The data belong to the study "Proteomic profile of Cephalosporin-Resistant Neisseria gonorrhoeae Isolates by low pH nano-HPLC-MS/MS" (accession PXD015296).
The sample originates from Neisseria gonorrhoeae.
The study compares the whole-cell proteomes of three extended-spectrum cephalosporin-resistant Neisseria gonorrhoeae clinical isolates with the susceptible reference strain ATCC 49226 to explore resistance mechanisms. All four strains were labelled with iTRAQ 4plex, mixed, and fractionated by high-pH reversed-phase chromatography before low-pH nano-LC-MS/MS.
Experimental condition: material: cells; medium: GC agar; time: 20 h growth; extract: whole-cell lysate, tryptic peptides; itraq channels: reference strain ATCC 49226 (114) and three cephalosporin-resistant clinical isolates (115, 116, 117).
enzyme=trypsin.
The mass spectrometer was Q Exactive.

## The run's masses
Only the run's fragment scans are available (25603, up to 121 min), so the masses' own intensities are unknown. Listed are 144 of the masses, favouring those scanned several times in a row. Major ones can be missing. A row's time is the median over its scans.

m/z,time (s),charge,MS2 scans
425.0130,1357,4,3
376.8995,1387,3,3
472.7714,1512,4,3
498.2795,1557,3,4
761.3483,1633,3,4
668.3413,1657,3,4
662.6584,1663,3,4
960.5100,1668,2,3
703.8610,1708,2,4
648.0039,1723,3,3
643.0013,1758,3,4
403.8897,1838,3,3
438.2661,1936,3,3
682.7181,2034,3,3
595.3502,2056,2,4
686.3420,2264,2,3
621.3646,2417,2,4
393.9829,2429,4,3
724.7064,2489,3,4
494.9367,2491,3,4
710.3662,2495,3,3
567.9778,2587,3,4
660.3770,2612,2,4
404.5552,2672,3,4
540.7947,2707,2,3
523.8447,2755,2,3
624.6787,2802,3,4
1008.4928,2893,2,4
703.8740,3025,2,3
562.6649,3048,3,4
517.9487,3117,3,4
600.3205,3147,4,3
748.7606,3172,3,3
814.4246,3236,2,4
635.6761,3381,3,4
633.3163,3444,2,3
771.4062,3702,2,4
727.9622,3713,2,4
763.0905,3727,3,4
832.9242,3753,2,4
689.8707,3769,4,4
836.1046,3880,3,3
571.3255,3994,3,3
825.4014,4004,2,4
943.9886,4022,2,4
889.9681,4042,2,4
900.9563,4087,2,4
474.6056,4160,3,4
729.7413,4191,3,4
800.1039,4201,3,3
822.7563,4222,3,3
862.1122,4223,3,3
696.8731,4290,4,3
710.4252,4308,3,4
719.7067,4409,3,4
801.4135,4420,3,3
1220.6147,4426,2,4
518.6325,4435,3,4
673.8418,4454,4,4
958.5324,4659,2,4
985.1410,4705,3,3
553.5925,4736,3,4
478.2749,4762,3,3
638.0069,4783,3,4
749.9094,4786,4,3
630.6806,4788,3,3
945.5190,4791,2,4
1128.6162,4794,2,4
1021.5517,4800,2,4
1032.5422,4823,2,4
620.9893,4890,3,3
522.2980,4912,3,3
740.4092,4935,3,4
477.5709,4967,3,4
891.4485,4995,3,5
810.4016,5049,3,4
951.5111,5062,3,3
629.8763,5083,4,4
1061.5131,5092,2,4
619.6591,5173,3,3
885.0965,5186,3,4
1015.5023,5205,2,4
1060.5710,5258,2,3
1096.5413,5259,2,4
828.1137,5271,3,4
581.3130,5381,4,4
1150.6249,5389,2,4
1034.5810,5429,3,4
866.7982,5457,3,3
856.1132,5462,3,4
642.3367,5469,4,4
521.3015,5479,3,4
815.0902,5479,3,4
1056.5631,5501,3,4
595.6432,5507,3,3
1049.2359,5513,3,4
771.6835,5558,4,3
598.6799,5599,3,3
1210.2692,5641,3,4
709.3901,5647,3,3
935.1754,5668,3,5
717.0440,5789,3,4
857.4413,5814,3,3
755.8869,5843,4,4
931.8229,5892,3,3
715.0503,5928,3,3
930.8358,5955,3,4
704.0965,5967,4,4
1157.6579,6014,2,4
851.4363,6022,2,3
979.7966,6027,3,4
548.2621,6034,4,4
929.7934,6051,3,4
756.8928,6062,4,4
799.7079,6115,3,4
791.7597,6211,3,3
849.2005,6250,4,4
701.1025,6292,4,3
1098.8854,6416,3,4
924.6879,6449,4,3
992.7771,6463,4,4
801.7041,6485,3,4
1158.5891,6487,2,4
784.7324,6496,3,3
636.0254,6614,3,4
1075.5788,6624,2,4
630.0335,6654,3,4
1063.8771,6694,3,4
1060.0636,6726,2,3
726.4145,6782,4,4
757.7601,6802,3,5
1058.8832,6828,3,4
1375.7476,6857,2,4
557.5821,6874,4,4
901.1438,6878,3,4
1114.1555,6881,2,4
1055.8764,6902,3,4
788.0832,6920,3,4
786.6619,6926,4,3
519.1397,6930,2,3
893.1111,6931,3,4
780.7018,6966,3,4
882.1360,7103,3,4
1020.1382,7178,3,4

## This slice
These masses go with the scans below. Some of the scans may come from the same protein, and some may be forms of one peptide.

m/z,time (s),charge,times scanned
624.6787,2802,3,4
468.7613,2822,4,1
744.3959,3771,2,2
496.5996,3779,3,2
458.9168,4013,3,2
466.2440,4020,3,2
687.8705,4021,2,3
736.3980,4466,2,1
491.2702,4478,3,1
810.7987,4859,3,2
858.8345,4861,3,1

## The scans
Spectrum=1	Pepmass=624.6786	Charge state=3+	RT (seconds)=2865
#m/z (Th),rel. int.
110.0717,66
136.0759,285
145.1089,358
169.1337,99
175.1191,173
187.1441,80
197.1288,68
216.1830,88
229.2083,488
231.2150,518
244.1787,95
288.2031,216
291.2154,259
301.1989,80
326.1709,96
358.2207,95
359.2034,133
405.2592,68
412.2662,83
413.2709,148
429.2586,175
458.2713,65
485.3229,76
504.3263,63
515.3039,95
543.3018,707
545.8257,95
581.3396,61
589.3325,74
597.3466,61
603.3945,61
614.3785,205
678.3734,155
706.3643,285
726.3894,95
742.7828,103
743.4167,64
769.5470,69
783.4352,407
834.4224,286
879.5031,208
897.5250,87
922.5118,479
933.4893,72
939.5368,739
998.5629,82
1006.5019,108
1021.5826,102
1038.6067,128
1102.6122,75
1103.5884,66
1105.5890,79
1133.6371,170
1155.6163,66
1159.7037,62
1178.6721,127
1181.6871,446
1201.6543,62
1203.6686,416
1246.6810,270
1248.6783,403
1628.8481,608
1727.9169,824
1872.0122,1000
Interpreted peaks: immonium Y 136.08, whole tag 145.11, y1 175.12, a1 216.18, b1 244.18, b2 301.20, int(PVE) 326.17, b3 358.22, y3 359.20, b4 429.26, y4 515.30, b5 543.30, int(PVEVR) 581.34, y5-NH3 597.35, y5 614.38, a6 678.37, b6 706.36, y6-NH3 726.39, y6 743.42, b7 834.42, y8-NH3 922.51, b8 933.49, y8 939.54, y9-NH3 1021.58, y9 1038.61, y15 1628.85, prec 1872.01
Likeliest peptide: (+144.10)-VGGANYQVPVEVRPSR
Conf.: confident
Other possibilities: -
From: Small ribosomal subunit protein uS7 (rpsG, Q5F5S2)

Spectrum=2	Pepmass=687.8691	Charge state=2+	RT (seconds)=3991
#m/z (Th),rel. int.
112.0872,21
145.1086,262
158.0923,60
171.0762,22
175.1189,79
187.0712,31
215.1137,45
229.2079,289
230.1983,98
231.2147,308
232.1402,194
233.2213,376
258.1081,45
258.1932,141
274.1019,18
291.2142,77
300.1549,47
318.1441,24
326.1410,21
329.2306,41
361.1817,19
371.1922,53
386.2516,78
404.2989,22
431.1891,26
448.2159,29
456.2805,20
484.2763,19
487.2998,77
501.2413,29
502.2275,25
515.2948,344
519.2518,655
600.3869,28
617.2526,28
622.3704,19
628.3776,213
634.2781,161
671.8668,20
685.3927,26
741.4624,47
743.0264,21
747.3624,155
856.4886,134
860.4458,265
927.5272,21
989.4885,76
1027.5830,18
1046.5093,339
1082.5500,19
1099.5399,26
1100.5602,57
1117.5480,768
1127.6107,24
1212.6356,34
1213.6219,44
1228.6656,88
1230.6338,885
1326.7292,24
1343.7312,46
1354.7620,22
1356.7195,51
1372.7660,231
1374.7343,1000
Interpreted peaks: immonium R-NH3 112.09, whole tag 145.11, y1-NH3 158.09, y1 175.12, int(GE) 187.07, y2-NH3 215.11, a1 230.20, y2 232.14, int(AGE) 258.11, b1 258.19, int(DAS) 274.10, int(GEL) 300.15, b2 329.23, y3 361.18, int(AGEL) 371.19, b3 386.25, y4-NH3 431.19, y4 448.22, a4 487.30, y5-H2O 501.24, y5-NH3 502.23, b4 515.29, y5 519.25, a5 600.39, y6-NH3 617.25, b5 628.38, y6 634.28, b6 741.46, y7 747.36, b7 856.49, y8 860.45, b8 927.53, y9 989.49, y10 1046.51, y11-H2O 1099.54, y11 1117.55, prec 1374.73
Likeliest peptide: (+144.10)-LAGELIDASEGR
Conf.: confident
Other possibilities: -
From: Small ribosomal subunit protein uS7 (rpsG, Q5F5S2)

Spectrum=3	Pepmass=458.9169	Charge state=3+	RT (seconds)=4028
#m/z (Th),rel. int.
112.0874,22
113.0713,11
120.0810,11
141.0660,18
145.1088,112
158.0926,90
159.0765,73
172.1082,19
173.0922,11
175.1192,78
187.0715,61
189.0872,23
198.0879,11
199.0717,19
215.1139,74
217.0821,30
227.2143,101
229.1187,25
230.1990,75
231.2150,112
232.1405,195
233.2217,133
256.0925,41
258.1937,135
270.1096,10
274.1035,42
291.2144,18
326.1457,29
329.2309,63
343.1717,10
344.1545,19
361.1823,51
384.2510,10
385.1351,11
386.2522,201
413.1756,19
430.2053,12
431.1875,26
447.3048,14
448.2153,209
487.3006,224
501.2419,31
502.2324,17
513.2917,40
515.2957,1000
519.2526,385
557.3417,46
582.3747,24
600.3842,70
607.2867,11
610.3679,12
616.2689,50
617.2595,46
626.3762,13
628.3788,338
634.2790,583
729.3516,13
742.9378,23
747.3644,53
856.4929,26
The same neutral mass as scan 2, in a different charge state. Shared peaks include scan 2's b7, y1, y2, y3, y4, y5, y6 and y7.
Interpreted peaks: immonium R-NH3 112.09, int(AS-H2O) 141.07, whole tag 145.11, y1-NH3 158.09, int(AS) 159.08, y1 175.12, int(GE) 187.07, int(SE-CO) 189.09, int(SE-H2O) 199.07, y2-NH3 215.11, int(SE) 217.08, int(ID) 229.12, a1 230.20, y2 232.14, int(DAS-H2O) 256.09, b1 258.19, int(DAS) 274.10, b2 329.23, y3-H2O 343.17, y3-NH3 344.15, y3 361.18, b3 386.25, y4-H2O 430.21, y4-NH3 431.19, y4 448.22, a4 487.30, y5-H2O 501.24, b4 515.30, y5 519.25, a5 600.38, b5-H2O 610.37, y6-H2O 616.27, y6-NH3 617.26, b5 628.38, y6 634.28, y7-H2O 729.35, y7 747.36, b7 856.49
Likeliest peptide: (+144.10)-LAGELIDASEGR
Conf.: confident
Other possibilities: -
From: Small ribosomal subunit protein uS7 (rpsG, Q5F5S2)

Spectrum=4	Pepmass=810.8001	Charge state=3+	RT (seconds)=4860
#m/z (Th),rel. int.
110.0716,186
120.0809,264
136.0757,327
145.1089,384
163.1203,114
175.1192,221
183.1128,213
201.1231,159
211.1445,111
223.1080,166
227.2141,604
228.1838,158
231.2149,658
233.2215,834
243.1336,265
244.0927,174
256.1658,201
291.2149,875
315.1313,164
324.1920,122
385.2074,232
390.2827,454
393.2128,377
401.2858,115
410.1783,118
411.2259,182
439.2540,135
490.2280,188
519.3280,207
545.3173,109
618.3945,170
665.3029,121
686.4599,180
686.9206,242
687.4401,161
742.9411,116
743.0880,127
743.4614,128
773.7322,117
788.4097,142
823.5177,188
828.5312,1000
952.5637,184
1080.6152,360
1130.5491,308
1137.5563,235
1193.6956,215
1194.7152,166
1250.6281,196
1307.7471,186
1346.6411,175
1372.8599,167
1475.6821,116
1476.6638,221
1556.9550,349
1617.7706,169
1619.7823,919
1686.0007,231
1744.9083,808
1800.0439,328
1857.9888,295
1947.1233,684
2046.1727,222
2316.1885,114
Interpreted peaks: immonium F 120.08, whole tag 145.11, b3 256.17, y1 291.21, int(NEA) 315.13, b4 385.21, y2 390.28, int(PIVE) 439.25, int(EVFN) 490.23, y3 519.33, int(ANSK(+144.10)) 545.32, y4 618.39, y10(2+) 686.92, y11(2+) 743.46, y6 828.53, y10 1372.86, y12 1556.96, y13 1686.00, y14 1800.04, y15 1947.12, y16 2046.17
Likeliest peptide: AAIEVFNEAIANSK(+144.10)PIVEVK(+144.10)
Conf.: confident
Other possibilities: -
From: Small ribosomal subunit protein uS7 (rpsG, Q5F5S2)

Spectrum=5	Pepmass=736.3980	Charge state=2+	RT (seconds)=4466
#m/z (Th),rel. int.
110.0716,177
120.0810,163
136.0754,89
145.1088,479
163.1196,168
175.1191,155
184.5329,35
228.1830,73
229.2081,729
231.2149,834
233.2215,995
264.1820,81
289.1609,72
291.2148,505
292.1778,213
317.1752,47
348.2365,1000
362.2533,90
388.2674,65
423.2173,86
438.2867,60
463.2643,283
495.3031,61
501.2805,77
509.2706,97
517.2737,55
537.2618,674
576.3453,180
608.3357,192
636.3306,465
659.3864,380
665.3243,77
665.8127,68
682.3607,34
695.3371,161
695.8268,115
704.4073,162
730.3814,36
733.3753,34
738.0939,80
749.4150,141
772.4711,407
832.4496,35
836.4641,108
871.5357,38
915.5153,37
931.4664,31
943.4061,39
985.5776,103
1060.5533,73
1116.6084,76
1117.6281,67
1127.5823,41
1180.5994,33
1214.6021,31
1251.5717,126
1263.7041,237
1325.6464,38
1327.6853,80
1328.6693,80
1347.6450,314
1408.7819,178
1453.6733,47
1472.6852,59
Interpreted peaks: immonium F 120.08, whole tag 145.11, a1 264.18, y1 291.21, b1 292.18, y2 348.24, b2 423.22, y3 463.26, a3 509.27, b3 537.26, y4 576.35, a4 608.34, b4 636.33, y5-CH4SO 659.39, b5 749.42, y6-CH4SO 772.47, b6-CH4SO 832.45, y6 836.46, y7-CH4SO 871.54, y8-CH4SO 985.58
Likeliest peptide: (+144.10)-FMNVLM(+15.99)IDGK(+144.10)
Conf.: confident
Other possibilities: -
From: Small ribosomal subunit protein uS7 (rpsG, Q5F5S2)

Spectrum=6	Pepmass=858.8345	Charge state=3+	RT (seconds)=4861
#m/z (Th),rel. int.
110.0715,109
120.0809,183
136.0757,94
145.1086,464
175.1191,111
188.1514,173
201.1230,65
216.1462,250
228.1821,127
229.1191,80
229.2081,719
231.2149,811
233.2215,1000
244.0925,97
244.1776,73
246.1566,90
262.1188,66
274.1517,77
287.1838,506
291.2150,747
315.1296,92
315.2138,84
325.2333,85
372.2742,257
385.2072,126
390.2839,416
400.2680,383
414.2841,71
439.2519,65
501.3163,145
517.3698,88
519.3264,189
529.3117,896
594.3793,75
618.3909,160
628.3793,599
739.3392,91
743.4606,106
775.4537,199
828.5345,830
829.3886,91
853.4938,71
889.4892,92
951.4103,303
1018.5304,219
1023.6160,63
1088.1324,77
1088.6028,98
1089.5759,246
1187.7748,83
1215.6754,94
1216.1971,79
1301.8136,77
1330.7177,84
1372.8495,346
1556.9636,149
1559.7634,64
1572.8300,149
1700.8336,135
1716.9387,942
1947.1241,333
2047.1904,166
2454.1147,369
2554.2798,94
Relative to scan 4, this peptide measures about 144.10 Da heavier. The peaks in common include that scan's y2, y3, y4, y6, y10, y11(2+), y12 and y15. Moved by the same mass: that scan's b3 to 400.27, b4 to 529.31.
Interpreted peaks: immonium F 120.08, whole tag 145.11, a1 188.15, int(EV-CO) 201.12, b1 216.15, int(EV) 229.12, int(NE) 244.09, int(FN) 262.12, b2 287.18, y1 291.22, int(NEA) 315.13, a3 372.27, int(EAIA) 385.21, y2 390.28, b3 400.27, y3-H2O 501.32, y3 519.33, b4 529.31, y8(2+) 594.38, y4 618.39, b5 628.38, y11(2+) 743.46, b6 775.45, y6 828.53, b7 889.49, b8 1018.53, y17(2+) 1088.13, b9 1089.58, y8 1187.77, y9 1301.81, y10 1372.85, y12 1556.96, y15 1947.12
Likeliest peptide: (+144.10)-AAIEVFNEAIANSK(+144.10)PIVEVK(+144.10)
Conf.: confident
Other possibilities: -
From: Small ribosomal subunit protein uS7 (rpsG, Q5F5S2)

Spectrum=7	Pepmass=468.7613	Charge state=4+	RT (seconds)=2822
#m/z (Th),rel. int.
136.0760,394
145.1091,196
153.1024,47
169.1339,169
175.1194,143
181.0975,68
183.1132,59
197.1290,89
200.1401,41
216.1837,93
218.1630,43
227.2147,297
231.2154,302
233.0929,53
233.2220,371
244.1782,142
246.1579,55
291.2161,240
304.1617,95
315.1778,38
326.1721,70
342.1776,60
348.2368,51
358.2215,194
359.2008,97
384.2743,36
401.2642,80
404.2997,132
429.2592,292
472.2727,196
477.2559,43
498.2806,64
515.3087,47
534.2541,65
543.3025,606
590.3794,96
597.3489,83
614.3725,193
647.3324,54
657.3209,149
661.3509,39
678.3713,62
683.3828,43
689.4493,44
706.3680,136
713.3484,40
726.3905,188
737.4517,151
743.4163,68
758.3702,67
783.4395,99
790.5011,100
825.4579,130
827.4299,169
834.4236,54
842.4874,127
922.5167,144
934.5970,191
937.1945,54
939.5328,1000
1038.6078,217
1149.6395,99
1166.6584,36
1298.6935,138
Same neutral mass as scan 1, at another charge. Shared peaks include that scan's b7, y1, y3, y4, y5, y6, y8 and y9.
Interpreted peaks: immonium Y 136.08, whole tag 145.11, int(VP-CO) 169.13, y1 175.12, int(VP) 197.13, a1 216.18, b1 244.18, int(PVE) 326.17, y3-NH3 342.18, b3 358.22, y3 359.20, a4 401.26, b4 429.26, y4-NH3 498.28, y4 515.31, b5 543.30, y5-NH3 597.35, y5 614.37, a6 678.37, b6 706.37, y6-NH3 726.39, y6 743.42, y7-NH3 825.46, b7 834.42, y7 842.49, y8-NH3 922.52, y8 939.53, y9 1038.61, y10-NH3 1149.64, y10 1166.66
Likeliest peptide: (+144.10)-VGGANYQVPVEVRPSR
Conf.: confident
Other possibilities: -
From: Small ribosomal subunit protein uS7 (rpsG, Q5F5S2)

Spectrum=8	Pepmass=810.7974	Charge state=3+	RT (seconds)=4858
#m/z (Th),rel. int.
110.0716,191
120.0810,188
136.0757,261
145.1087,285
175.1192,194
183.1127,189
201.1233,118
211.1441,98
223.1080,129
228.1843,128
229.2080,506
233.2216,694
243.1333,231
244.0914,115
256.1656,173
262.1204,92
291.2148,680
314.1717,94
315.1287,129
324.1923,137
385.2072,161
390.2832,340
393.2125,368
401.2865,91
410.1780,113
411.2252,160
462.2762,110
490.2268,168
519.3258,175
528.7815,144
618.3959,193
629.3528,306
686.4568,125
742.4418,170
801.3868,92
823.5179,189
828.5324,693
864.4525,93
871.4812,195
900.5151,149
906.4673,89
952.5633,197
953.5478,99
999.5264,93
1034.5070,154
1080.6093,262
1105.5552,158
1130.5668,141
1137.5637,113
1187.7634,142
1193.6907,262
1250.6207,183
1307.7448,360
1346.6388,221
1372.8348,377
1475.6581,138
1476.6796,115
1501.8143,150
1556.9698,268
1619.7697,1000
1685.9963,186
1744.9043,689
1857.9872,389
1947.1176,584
Same precursor as scan 4 and at about the same time. The peaks in common include that scan's y2, y3, y4, y6, y10, y12, y13 and y15.
Interpreted peaks: immonium F 120.08, whole tag 145.11, b3 256.17, y1 291.21, int(AIE) 314.17, int(NEA) 315.13, b4 385.21, y2 390.28, int(EVFN) 490.23, y3 519.33, y4 618.40, y6 828.53, y14(2+) 900.52, y8 1187.76, y10 1372.83, y12 1556.97, y13 1686.00, y15 1947.12
Likeliest peptide: AAIEVFNEAIANSK(+144.10)PIVEVK(+144.10)
Conf.: confident
Other possibilities: -
From: Small ribosomal subunit protein uS7 (rpsG, Q5F5S2)

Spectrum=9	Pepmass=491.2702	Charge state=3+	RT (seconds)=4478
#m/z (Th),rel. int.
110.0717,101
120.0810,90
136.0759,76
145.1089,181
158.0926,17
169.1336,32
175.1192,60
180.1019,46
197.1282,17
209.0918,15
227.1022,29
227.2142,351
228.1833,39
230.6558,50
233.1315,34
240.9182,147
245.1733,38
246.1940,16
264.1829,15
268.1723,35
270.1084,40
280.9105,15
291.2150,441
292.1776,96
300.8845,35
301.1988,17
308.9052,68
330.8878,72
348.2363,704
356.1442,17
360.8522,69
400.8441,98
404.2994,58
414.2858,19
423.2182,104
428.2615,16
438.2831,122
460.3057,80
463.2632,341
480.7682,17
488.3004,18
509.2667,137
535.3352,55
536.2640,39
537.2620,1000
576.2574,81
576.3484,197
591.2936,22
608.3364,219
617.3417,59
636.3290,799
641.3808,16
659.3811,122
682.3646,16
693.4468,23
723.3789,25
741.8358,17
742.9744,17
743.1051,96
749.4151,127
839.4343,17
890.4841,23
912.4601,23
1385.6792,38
Same neutral mass as scan 5, at another charge and at about the same time. Recurring here: that scan's b2, b3, b4, b5, y1, y2, y3 and y4.
Interpreted peaks: immonium F 120.08, whole tag 145.11, a1 264.18, y1 291.22, b1 292.18, y2 348.24, b2 423.22, y3 463.26, a3 509.27, b3 537.26, y4 576.35, a4 608.34, b4 636.33, y5-CH4SO 659.38, y5 723.38, b5 749.42
Likeliest peptide: (+144.10)-FMNVLM(+15.99)IDGK(+144.10)
Conf.: confident
Other possibilities: -
From: Small ribosomal subunit protein uS7 (rpsG, Q5F5S2)

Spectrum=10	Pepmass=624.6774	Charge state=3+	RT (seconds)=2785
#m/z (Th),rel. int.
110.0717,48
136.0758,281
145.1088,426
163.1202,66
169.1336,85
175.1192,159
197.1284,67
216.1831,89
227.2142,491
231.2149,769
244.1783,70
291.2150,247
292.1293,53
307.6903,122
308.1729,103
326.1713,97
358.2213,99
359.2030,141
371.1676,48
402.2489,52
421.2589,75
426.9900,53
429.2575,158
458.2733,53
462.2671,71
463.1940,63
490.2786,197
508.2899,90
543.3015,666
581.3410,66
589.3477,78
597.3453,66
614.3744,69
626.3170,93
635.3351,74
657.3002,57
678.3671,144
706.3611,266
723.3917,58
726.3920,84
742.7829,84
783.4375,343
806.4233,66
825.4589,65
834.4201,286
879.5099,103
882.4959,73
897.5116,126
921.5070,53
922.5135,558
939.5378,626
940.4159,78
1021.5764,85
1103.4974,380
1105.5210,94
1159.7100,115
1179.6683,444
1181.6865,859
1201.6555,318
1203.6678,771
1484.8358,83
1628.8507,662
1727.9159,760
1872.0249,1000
The same precursor as scan 1. The peaks in common include that scan's b5, b6, b7, y1, y3, y5, y8 and y15.
Interpreted peaks: immonium Y 136.08, whole tag 145.11, y1 175.12, a1 216.18, b1 244.18, y5(2+) 307.69, int(PVE) 326.17, b3 358.22, y3 359.20, b4 429.26, b5 543.30, int(PVEVR) 581.34, y5-NH3 597.35, y5 614.37, a6 678.37, b6 706.36, y6-NH3 726.39, y15-NH3(2+) 806.42, y7-NH3 825.46, b7 834.42, y8-NH3 922.51, y8 939.54, y9-NH3 1021.58, y15 1628.85, prec 1872.02
Likeliest peptide: (+144.10)-VGGANYQVPVEVRPSR
Conf.: confident
Other possibilities: -
From: Small ribosomal subunit protein uS7 (rpsG, Q5F5S2)

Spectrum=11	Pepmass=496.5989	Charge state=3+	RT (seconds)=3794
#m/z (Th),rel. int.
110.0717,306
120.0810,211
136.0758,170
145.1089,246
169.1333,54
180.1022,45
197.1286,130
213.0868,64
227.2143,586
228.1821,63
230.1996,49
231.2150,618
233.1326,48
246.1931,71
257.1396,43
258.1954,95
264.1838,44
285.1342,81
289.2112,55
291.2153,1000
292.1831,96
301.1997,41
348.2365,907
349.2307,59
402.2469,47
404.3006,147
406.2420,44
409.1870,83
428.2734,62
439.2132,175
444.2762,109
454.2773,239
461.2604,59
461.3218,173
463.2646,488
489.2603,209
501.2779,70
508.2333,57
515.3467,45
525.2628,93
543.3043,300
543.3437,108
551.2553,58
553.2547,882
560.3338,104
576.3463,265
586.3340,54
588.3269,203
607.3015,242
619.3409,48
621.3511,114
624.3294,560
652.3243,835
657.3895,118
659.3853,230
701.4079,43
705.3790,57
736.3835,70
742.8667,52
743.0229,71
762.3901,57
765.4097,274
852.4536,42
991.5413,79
Compared with scan 9, the neutral mass is about 15.99 Da heavier. Shared peaks include scan 9's y1, y2, y3 and y4. Shifted by that mass: that scan's b2 to 439.21, b3 to 553.25, b4 to 652.32, b5 to 765.41.
Interpreted peaks: immonium F 120.08, whole tag 145.11, a1 264.18, y1 291.22, y2 348.24, b2 439.21, y3 463.26, b3-CH4SO 489.26, a3 525.26, b3 553.25, y4 576.35, b4-CH4SO 588.33, a4 624.33, b4 652.32, y5-CH4SO 659.39, b5-CH4SO 701.41, y5-H2O 705.38, b5 765.41
Likeliest peptide: (+144.10)-FM(+15.99)NVLM(+15.99)IDGK(+144.10)
Conf.: confident
Other possibilities: -
From: Small ribosomal subunit protein uS7 (rpsG, Q5F5S2)
Likely co-fragmented peptide: (+144.10)-LWVNPDC(+57.02)GLK(+144.10)/3 at m/z 497.27, with y2 404.30, b2 444.28, y3 461.32, b3 543.34, y4 621.35, y5 736.38

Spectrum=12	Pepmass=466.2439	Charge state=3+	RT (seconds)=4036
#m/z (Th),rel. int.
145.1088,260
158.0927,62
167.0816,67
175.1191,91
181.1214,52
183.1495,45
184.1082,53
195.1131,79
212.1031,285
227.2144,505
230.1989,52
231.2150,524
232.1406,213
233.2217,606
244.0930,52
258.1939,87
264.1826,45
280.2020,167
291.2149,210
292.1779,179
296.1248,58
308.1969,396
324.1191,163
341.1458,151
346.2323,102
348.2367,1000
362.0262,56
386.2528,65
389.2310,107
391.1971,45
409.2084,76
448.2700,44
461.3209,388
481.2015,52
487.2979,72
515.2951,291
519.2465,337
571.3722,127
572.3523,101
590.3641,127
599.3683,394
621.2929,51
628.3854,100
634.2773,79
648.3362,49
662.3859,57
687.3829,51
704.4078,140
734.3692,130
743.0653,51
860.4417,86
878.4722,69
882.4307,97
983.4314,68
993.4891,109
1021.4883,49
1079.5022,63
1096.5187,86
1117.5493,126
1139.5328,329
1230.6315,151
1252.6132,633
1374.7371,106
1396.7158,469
Interpreted peaks: no assignments
Likeliest peptide: no reliable match

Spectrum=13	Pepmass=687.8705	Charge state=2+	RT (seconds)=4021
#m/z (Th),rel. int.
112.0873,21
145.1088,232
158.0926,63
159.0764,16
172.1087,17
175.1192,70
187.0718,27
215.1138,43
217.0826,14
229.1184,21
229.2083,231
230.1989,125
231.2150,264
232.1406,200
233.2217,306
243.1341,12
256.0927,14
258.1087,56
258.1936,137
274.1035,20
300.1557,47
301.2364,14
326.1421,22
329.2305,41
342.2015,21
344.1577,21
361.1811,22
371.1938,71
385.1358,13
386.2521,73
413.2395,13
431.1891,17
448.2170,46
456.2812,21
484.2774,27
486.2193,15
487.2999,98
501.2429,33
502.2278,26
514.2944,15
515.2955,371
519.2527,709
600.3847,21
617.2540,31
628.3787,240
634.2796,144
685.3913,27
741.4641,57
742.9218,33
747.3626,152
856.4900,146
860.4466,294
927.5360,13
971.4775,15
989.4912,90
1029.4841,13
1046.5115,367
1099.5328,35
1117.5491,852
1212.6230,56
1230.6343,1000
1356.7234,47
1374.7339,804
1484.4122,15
Same neutral mass as scan 3, in a different charge state and at about the same time. Shared peaks include that scan's b7, y1, y2, y3, y4, y5, y6 and y7.
Interpreted peaks: immonium R-NH3 112.09, whole tag 145.11, y1-NH3 158.09, int(AS) 159.08, y1 175.12, int(GE) 187.07, y2-NH3 215.11, int(SE) 217.08, int(ID) 229.12, a1 230.20, y2 232.14, int(EL) 243.13, int(DAS-H2O) 256.09, int(AGE) 258.11, b1 258.19, int(DAS) 274.10, int(GEL) 300.16, a2 301.24, b2 329.23, int(LID) 342.20, y3-NH3 344.16, y3 361.18, int(AGEL) 371.19, b3 386.25, int(GELI) 413.24, y4-NH3 431.19, y4 448.22, a4 487.30, y5-H2O 501.24, y5-NH3 502.23, b4 515.30, y5 519.25, a5 600.38, y6-NH3 617.25, b5 628.38, y6 634.28, b6 741.46, y7 747.36, b7 856.49, y8 860.45, b8 927.54, y9-H2O 971.48, y9 989.49, y10-NH3 1029.48, y10 1046.51, y11-H2O 1099.53, y11 1117.55, prec 1374.73
Likeliest peptide: (+144.10)-LAGELIDASEGR
Conf.: confident
Other possibilities: -
From: Small ribosomal subunit protein uS7 (rpsG, Q5F5S2)

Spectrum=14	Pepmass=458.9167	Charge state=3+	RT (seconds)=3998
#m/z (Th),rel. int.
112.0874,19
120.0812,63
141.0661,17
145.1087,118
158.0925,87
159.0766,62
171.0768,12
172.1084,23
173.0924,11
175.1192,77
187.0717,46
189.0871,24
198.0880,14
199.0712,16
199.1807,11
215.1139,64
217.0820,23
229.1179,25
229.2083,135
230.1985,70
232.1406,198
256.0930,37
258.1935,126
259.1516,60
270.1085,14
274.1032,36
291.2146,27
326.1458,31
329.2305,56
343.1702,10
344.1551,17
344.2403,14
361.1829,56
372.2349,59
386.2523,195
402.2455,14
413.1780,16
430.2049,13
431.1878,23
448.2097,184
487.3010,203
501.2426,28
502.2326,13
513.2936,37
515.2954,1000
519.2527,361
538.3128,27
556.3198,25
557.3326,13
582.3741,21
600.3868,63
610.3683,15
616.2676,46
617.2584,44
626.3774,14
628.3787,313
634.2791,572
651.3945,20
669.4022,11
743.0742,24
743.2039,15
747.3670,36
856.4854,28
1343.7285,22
Same precursor as scan 3. Recurring here: scan 3's b5, b7, y1, y2, y3, y5, y6 and y7.
Interpreted peaks: immonium R-NH3 112.09, int(AS-H2O) 141.07, whole tag 145.11, y1-NH3 158.09, int(AS) 159.08, y1 175.12, int(GE) 187.07, int(SE-CO) 189.09, int(SE-H2O) 199.07, y2-NH3 215.11, int(SE) 217.08, int(ID) 229.12, a1 230.20, y2 232.14, int(DAS-H2O) 256.09, b1 258.19, int(DAS) 274.10, b2 329.23, y3-H2O 343.17, y3-NH3 344.16, y3 361.18, b3 386.25, y4-H2O 430.20, y4-NH3 431.19, a4 487.30, y5-H2O 501.24, b4 515.30, y5 519.25, a5 600.39, b5-H2O 610.37, y6-H2O 616.27, y6-NH3 617.26, b5 628.38, y6 634.28, y7 747.37, b7 856.49
Likeliest peptide: (+144.10)-LAGELIDASEGR
Conf.: confident
Other possibilities: -
From: Small ribosomal subunit protein uS7 (rpsG, Q5F5S2)

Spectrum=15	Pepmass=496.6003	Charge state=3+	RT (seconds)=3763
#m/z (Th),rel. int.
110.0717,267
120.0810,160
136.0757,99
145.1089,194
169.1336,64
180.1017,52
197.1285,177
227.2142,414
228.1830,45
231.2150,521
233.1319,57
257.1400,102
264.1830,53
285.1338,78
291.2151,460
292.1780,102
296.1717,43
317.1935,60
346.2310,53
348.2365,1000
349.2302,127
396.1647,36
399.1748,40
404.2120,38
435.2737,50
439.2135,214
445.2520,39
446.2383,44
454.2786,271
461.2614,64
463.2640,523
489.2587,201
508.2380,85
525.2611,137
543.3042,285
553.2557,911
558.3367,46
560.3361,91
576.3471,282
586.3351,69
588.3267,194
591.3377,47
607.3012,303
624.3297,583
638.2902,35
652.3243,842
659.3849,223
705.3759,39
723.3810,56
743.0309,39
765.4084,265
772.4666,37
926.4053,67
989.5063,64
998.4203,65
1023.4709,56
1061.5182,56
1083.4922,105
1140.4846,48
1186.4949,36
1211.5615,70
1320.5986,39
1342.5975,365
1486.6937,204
Same precursor as scan 11. The peaks in common include scan 11's b2, b3, b4, b5, y1, y2, y3 and y4.
Interpreted peaks: immonium F 120.08, whole tag 145.11, a1 264.18, y1 291.22, b1 292.18, y2 348.24, b2 439.21, y3-H2O 445.25, y3-NH3 446.24, y3 463.26, b3-CH4SO 489.26, a3 525.26, b3 553.26, y4-H2O 558.34, y4 576.35, b4-CH4SO 588.33, a4 624.33, b4 652.32, y5-CH4SO 659.38, y5-H2O 705.38, y5 723.38, b5 765.41, y6-CH4SO 772.47
Likeliest peptide: (+144.10)-FM(+15.99)NVLM(+15.99)IDGK(+144.10)
Conf.: confident
Other possibilities: -
From: Small ribosomal subunit protein uS7 (rpsG, Q5F5S2)

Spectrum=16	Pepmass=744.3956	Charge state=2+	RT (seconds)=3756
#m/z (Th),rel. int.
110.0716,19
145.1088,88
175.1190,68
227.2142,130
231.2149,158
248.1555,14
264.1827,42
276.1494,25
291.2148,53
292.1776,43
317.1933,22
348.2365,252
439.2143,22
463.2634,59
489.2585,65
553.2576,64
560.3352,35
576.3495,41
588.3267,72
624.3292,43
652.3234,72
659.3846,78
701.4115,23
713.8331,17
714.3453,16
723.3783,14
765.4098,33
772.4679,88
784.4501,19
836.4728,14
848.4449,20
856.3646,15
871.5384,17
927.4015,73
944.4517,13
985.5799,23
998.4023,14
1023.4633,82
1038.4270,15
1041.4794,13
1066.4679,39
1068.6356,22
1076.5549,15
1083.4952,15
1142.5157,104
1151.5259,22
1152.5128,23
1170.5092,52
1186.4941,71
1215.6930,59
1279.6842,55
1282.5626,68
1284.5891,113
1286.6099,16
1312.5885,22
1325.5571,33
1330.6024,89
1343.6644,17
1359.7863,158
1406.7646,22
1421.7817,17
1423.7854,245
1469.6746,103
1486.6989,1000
Same neutral mass as scan 11, in a different charge state. The peaks in common include scan 11's b2, b3, b4, b5, y1, y2, y3 and y4.
Interpreted peaks: whole tag 145.11, a1 264.18, y1 291.21, b1 292.18, y2 348.24, b2 439.21, y3 463.26, b3-CH4SO 489.26, b3 553.26, y4 576.35, b4-CH4SO 588.33, a4 624.33, b4 652.32, y5-CH4SO 659.38, b5-CH4SO 701.41, y5 723.38, b5 765.41, y6-CH4SO 772.47, y6 836.47, b6-CH4SO 848.44, y7-CH4SO 871.54, y8-CH4SO 985.58, b8-CH4SO 1076.55
Likeliest peptide: (+144.10)-FM(+15.99)NVLM(+15.99)IDGK(+144.10)
Conf.: confident
Other possibilities: -
From: Small ribosomal subunit protein uS7 (rpsG, Q5F5S2)

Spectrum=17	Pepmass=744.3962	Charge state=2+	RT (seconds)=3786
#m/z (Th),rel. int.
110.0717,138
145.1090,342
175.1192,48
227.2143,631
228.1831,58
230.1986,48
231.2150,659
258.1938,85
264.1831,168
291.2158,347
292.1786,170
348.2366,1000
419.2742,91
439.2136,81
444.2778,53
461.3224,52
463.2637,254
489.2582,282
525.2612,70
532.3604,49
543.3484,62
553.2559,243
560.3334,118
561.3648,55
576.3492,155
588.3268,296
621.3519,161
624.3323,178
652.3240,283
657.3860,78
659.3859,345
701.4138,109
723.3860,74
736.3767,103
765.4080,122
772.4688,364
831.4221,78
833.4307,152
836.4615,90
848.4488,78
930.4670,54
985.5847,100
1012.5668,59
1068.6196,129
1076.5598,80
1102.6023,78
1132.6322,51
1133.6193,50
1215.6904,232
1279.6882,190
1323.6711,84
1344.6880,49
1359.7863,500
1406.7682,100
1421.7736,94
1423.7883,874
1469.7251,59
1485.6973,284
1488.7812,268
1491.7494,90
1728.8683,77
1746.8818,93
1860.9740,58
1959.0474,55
The same precursor as scan 16. Shared peaks include scan 16's b4, b5, y1, y2, y3, y4, y5 and y6.
Interpreted peaks: whole tag 145.11, a1 264.18, y1 291.22, b1 292.18, y2 348.24, b2 439.21, y3 463.26, b3-CH4SO 489.26, a3 525.26, b3 553.26, y4 576.35, b4-CH4SO 588.33, a4 624.33, b4 652.32, y5-CH4SO 659.39, b5-CH4SO 701.41, y5 723.39, b5 765.41, y6-CH4SO 772.47, y6 836.46, b6-CH4SO 848.45, y8-CH4SO 985.58, b8-CH4SO 1076.56
Likeliest peptide: (+144.10)-FM(+15.99)NVLM(+15.99)IDGK(+144.10)
Conf.: confident
Other possibilities: -
From: Small ribosomal subunit protein uS7 (rpsG, Q5F5S2)

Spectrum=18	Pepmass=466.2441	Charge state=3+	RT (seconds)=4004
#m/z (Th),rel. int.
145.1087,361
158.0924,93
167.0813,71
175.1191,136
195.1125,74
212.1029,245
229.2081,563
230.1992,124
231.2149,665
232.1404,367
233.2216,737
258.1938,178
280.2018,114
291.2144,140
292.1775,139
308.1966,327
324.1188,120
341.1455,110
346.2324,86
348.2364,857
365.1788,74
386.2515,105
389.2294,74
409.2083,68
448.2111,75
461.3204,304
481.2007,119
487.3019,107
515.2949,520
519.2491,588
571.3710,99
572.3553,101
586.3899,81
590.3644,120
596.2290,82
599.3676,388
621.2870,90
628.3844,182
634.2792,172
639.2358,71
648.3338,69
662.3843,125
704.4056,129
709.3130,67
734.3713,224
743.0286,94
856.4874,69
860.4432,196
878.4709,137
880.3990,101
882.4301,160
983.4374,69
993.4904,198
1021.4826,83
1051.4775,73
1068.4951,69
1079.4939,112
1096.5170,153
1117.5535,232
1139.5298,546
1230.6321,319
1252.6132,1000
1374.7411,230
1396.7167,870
Interpreted peaks: no assignments
Likeliest peptide: no reliable match

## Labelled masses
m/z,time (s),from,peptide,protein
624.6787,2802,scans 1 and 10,(+144.10)-VGGANYQVPVEVRPSR,rpsG
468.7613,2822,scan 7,(+144.10)-VGGANYQVPVEVRPSR,rpsG
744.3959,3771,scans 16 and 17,(+144.10)-FM(+15.99)NVLM(+15.99)IDGK(+144.10),rpsG
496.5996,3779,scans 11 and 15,(+144.10)-FM(+15.99)NVLM(+15.99)IDGK(+144.10),rpsG
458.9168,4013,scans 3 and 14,(+144.10)-LAGELIDASEGR,rpsG
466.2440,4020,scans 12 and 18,unlabelled,-
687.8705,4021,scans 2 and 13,(+144.10)-LAGELIDASEGR,rpsG
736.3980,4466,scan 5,(+144.10)-FMNVLM(+15.99)IDGK(+144.10),rpsG
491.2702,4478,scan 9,(+144.10)-FMNVLM(+15.99)IDGK(+144.10),rpsG
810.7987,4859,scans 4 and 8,AAIEVFNEAIANSK(+144.10)PIVEVK(+144.10),rpsG
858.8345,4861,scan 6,(+144.10)-AAIEVFNEAIANSK(+144.10)PIVEVK(+144.10),rpsG

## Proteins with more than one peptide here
- Scans 1, 2, 3, 4, 5, 6, 7, 8, 9, 10, 11, 13, 14, 15, 16 and 17: 4 peptides of Small ribosomal subunit protein uS7 (rpsG, Q5F5S2). These scans cover residues 26-35, 57-76, 80-95 and 120-131 of its 156 residues.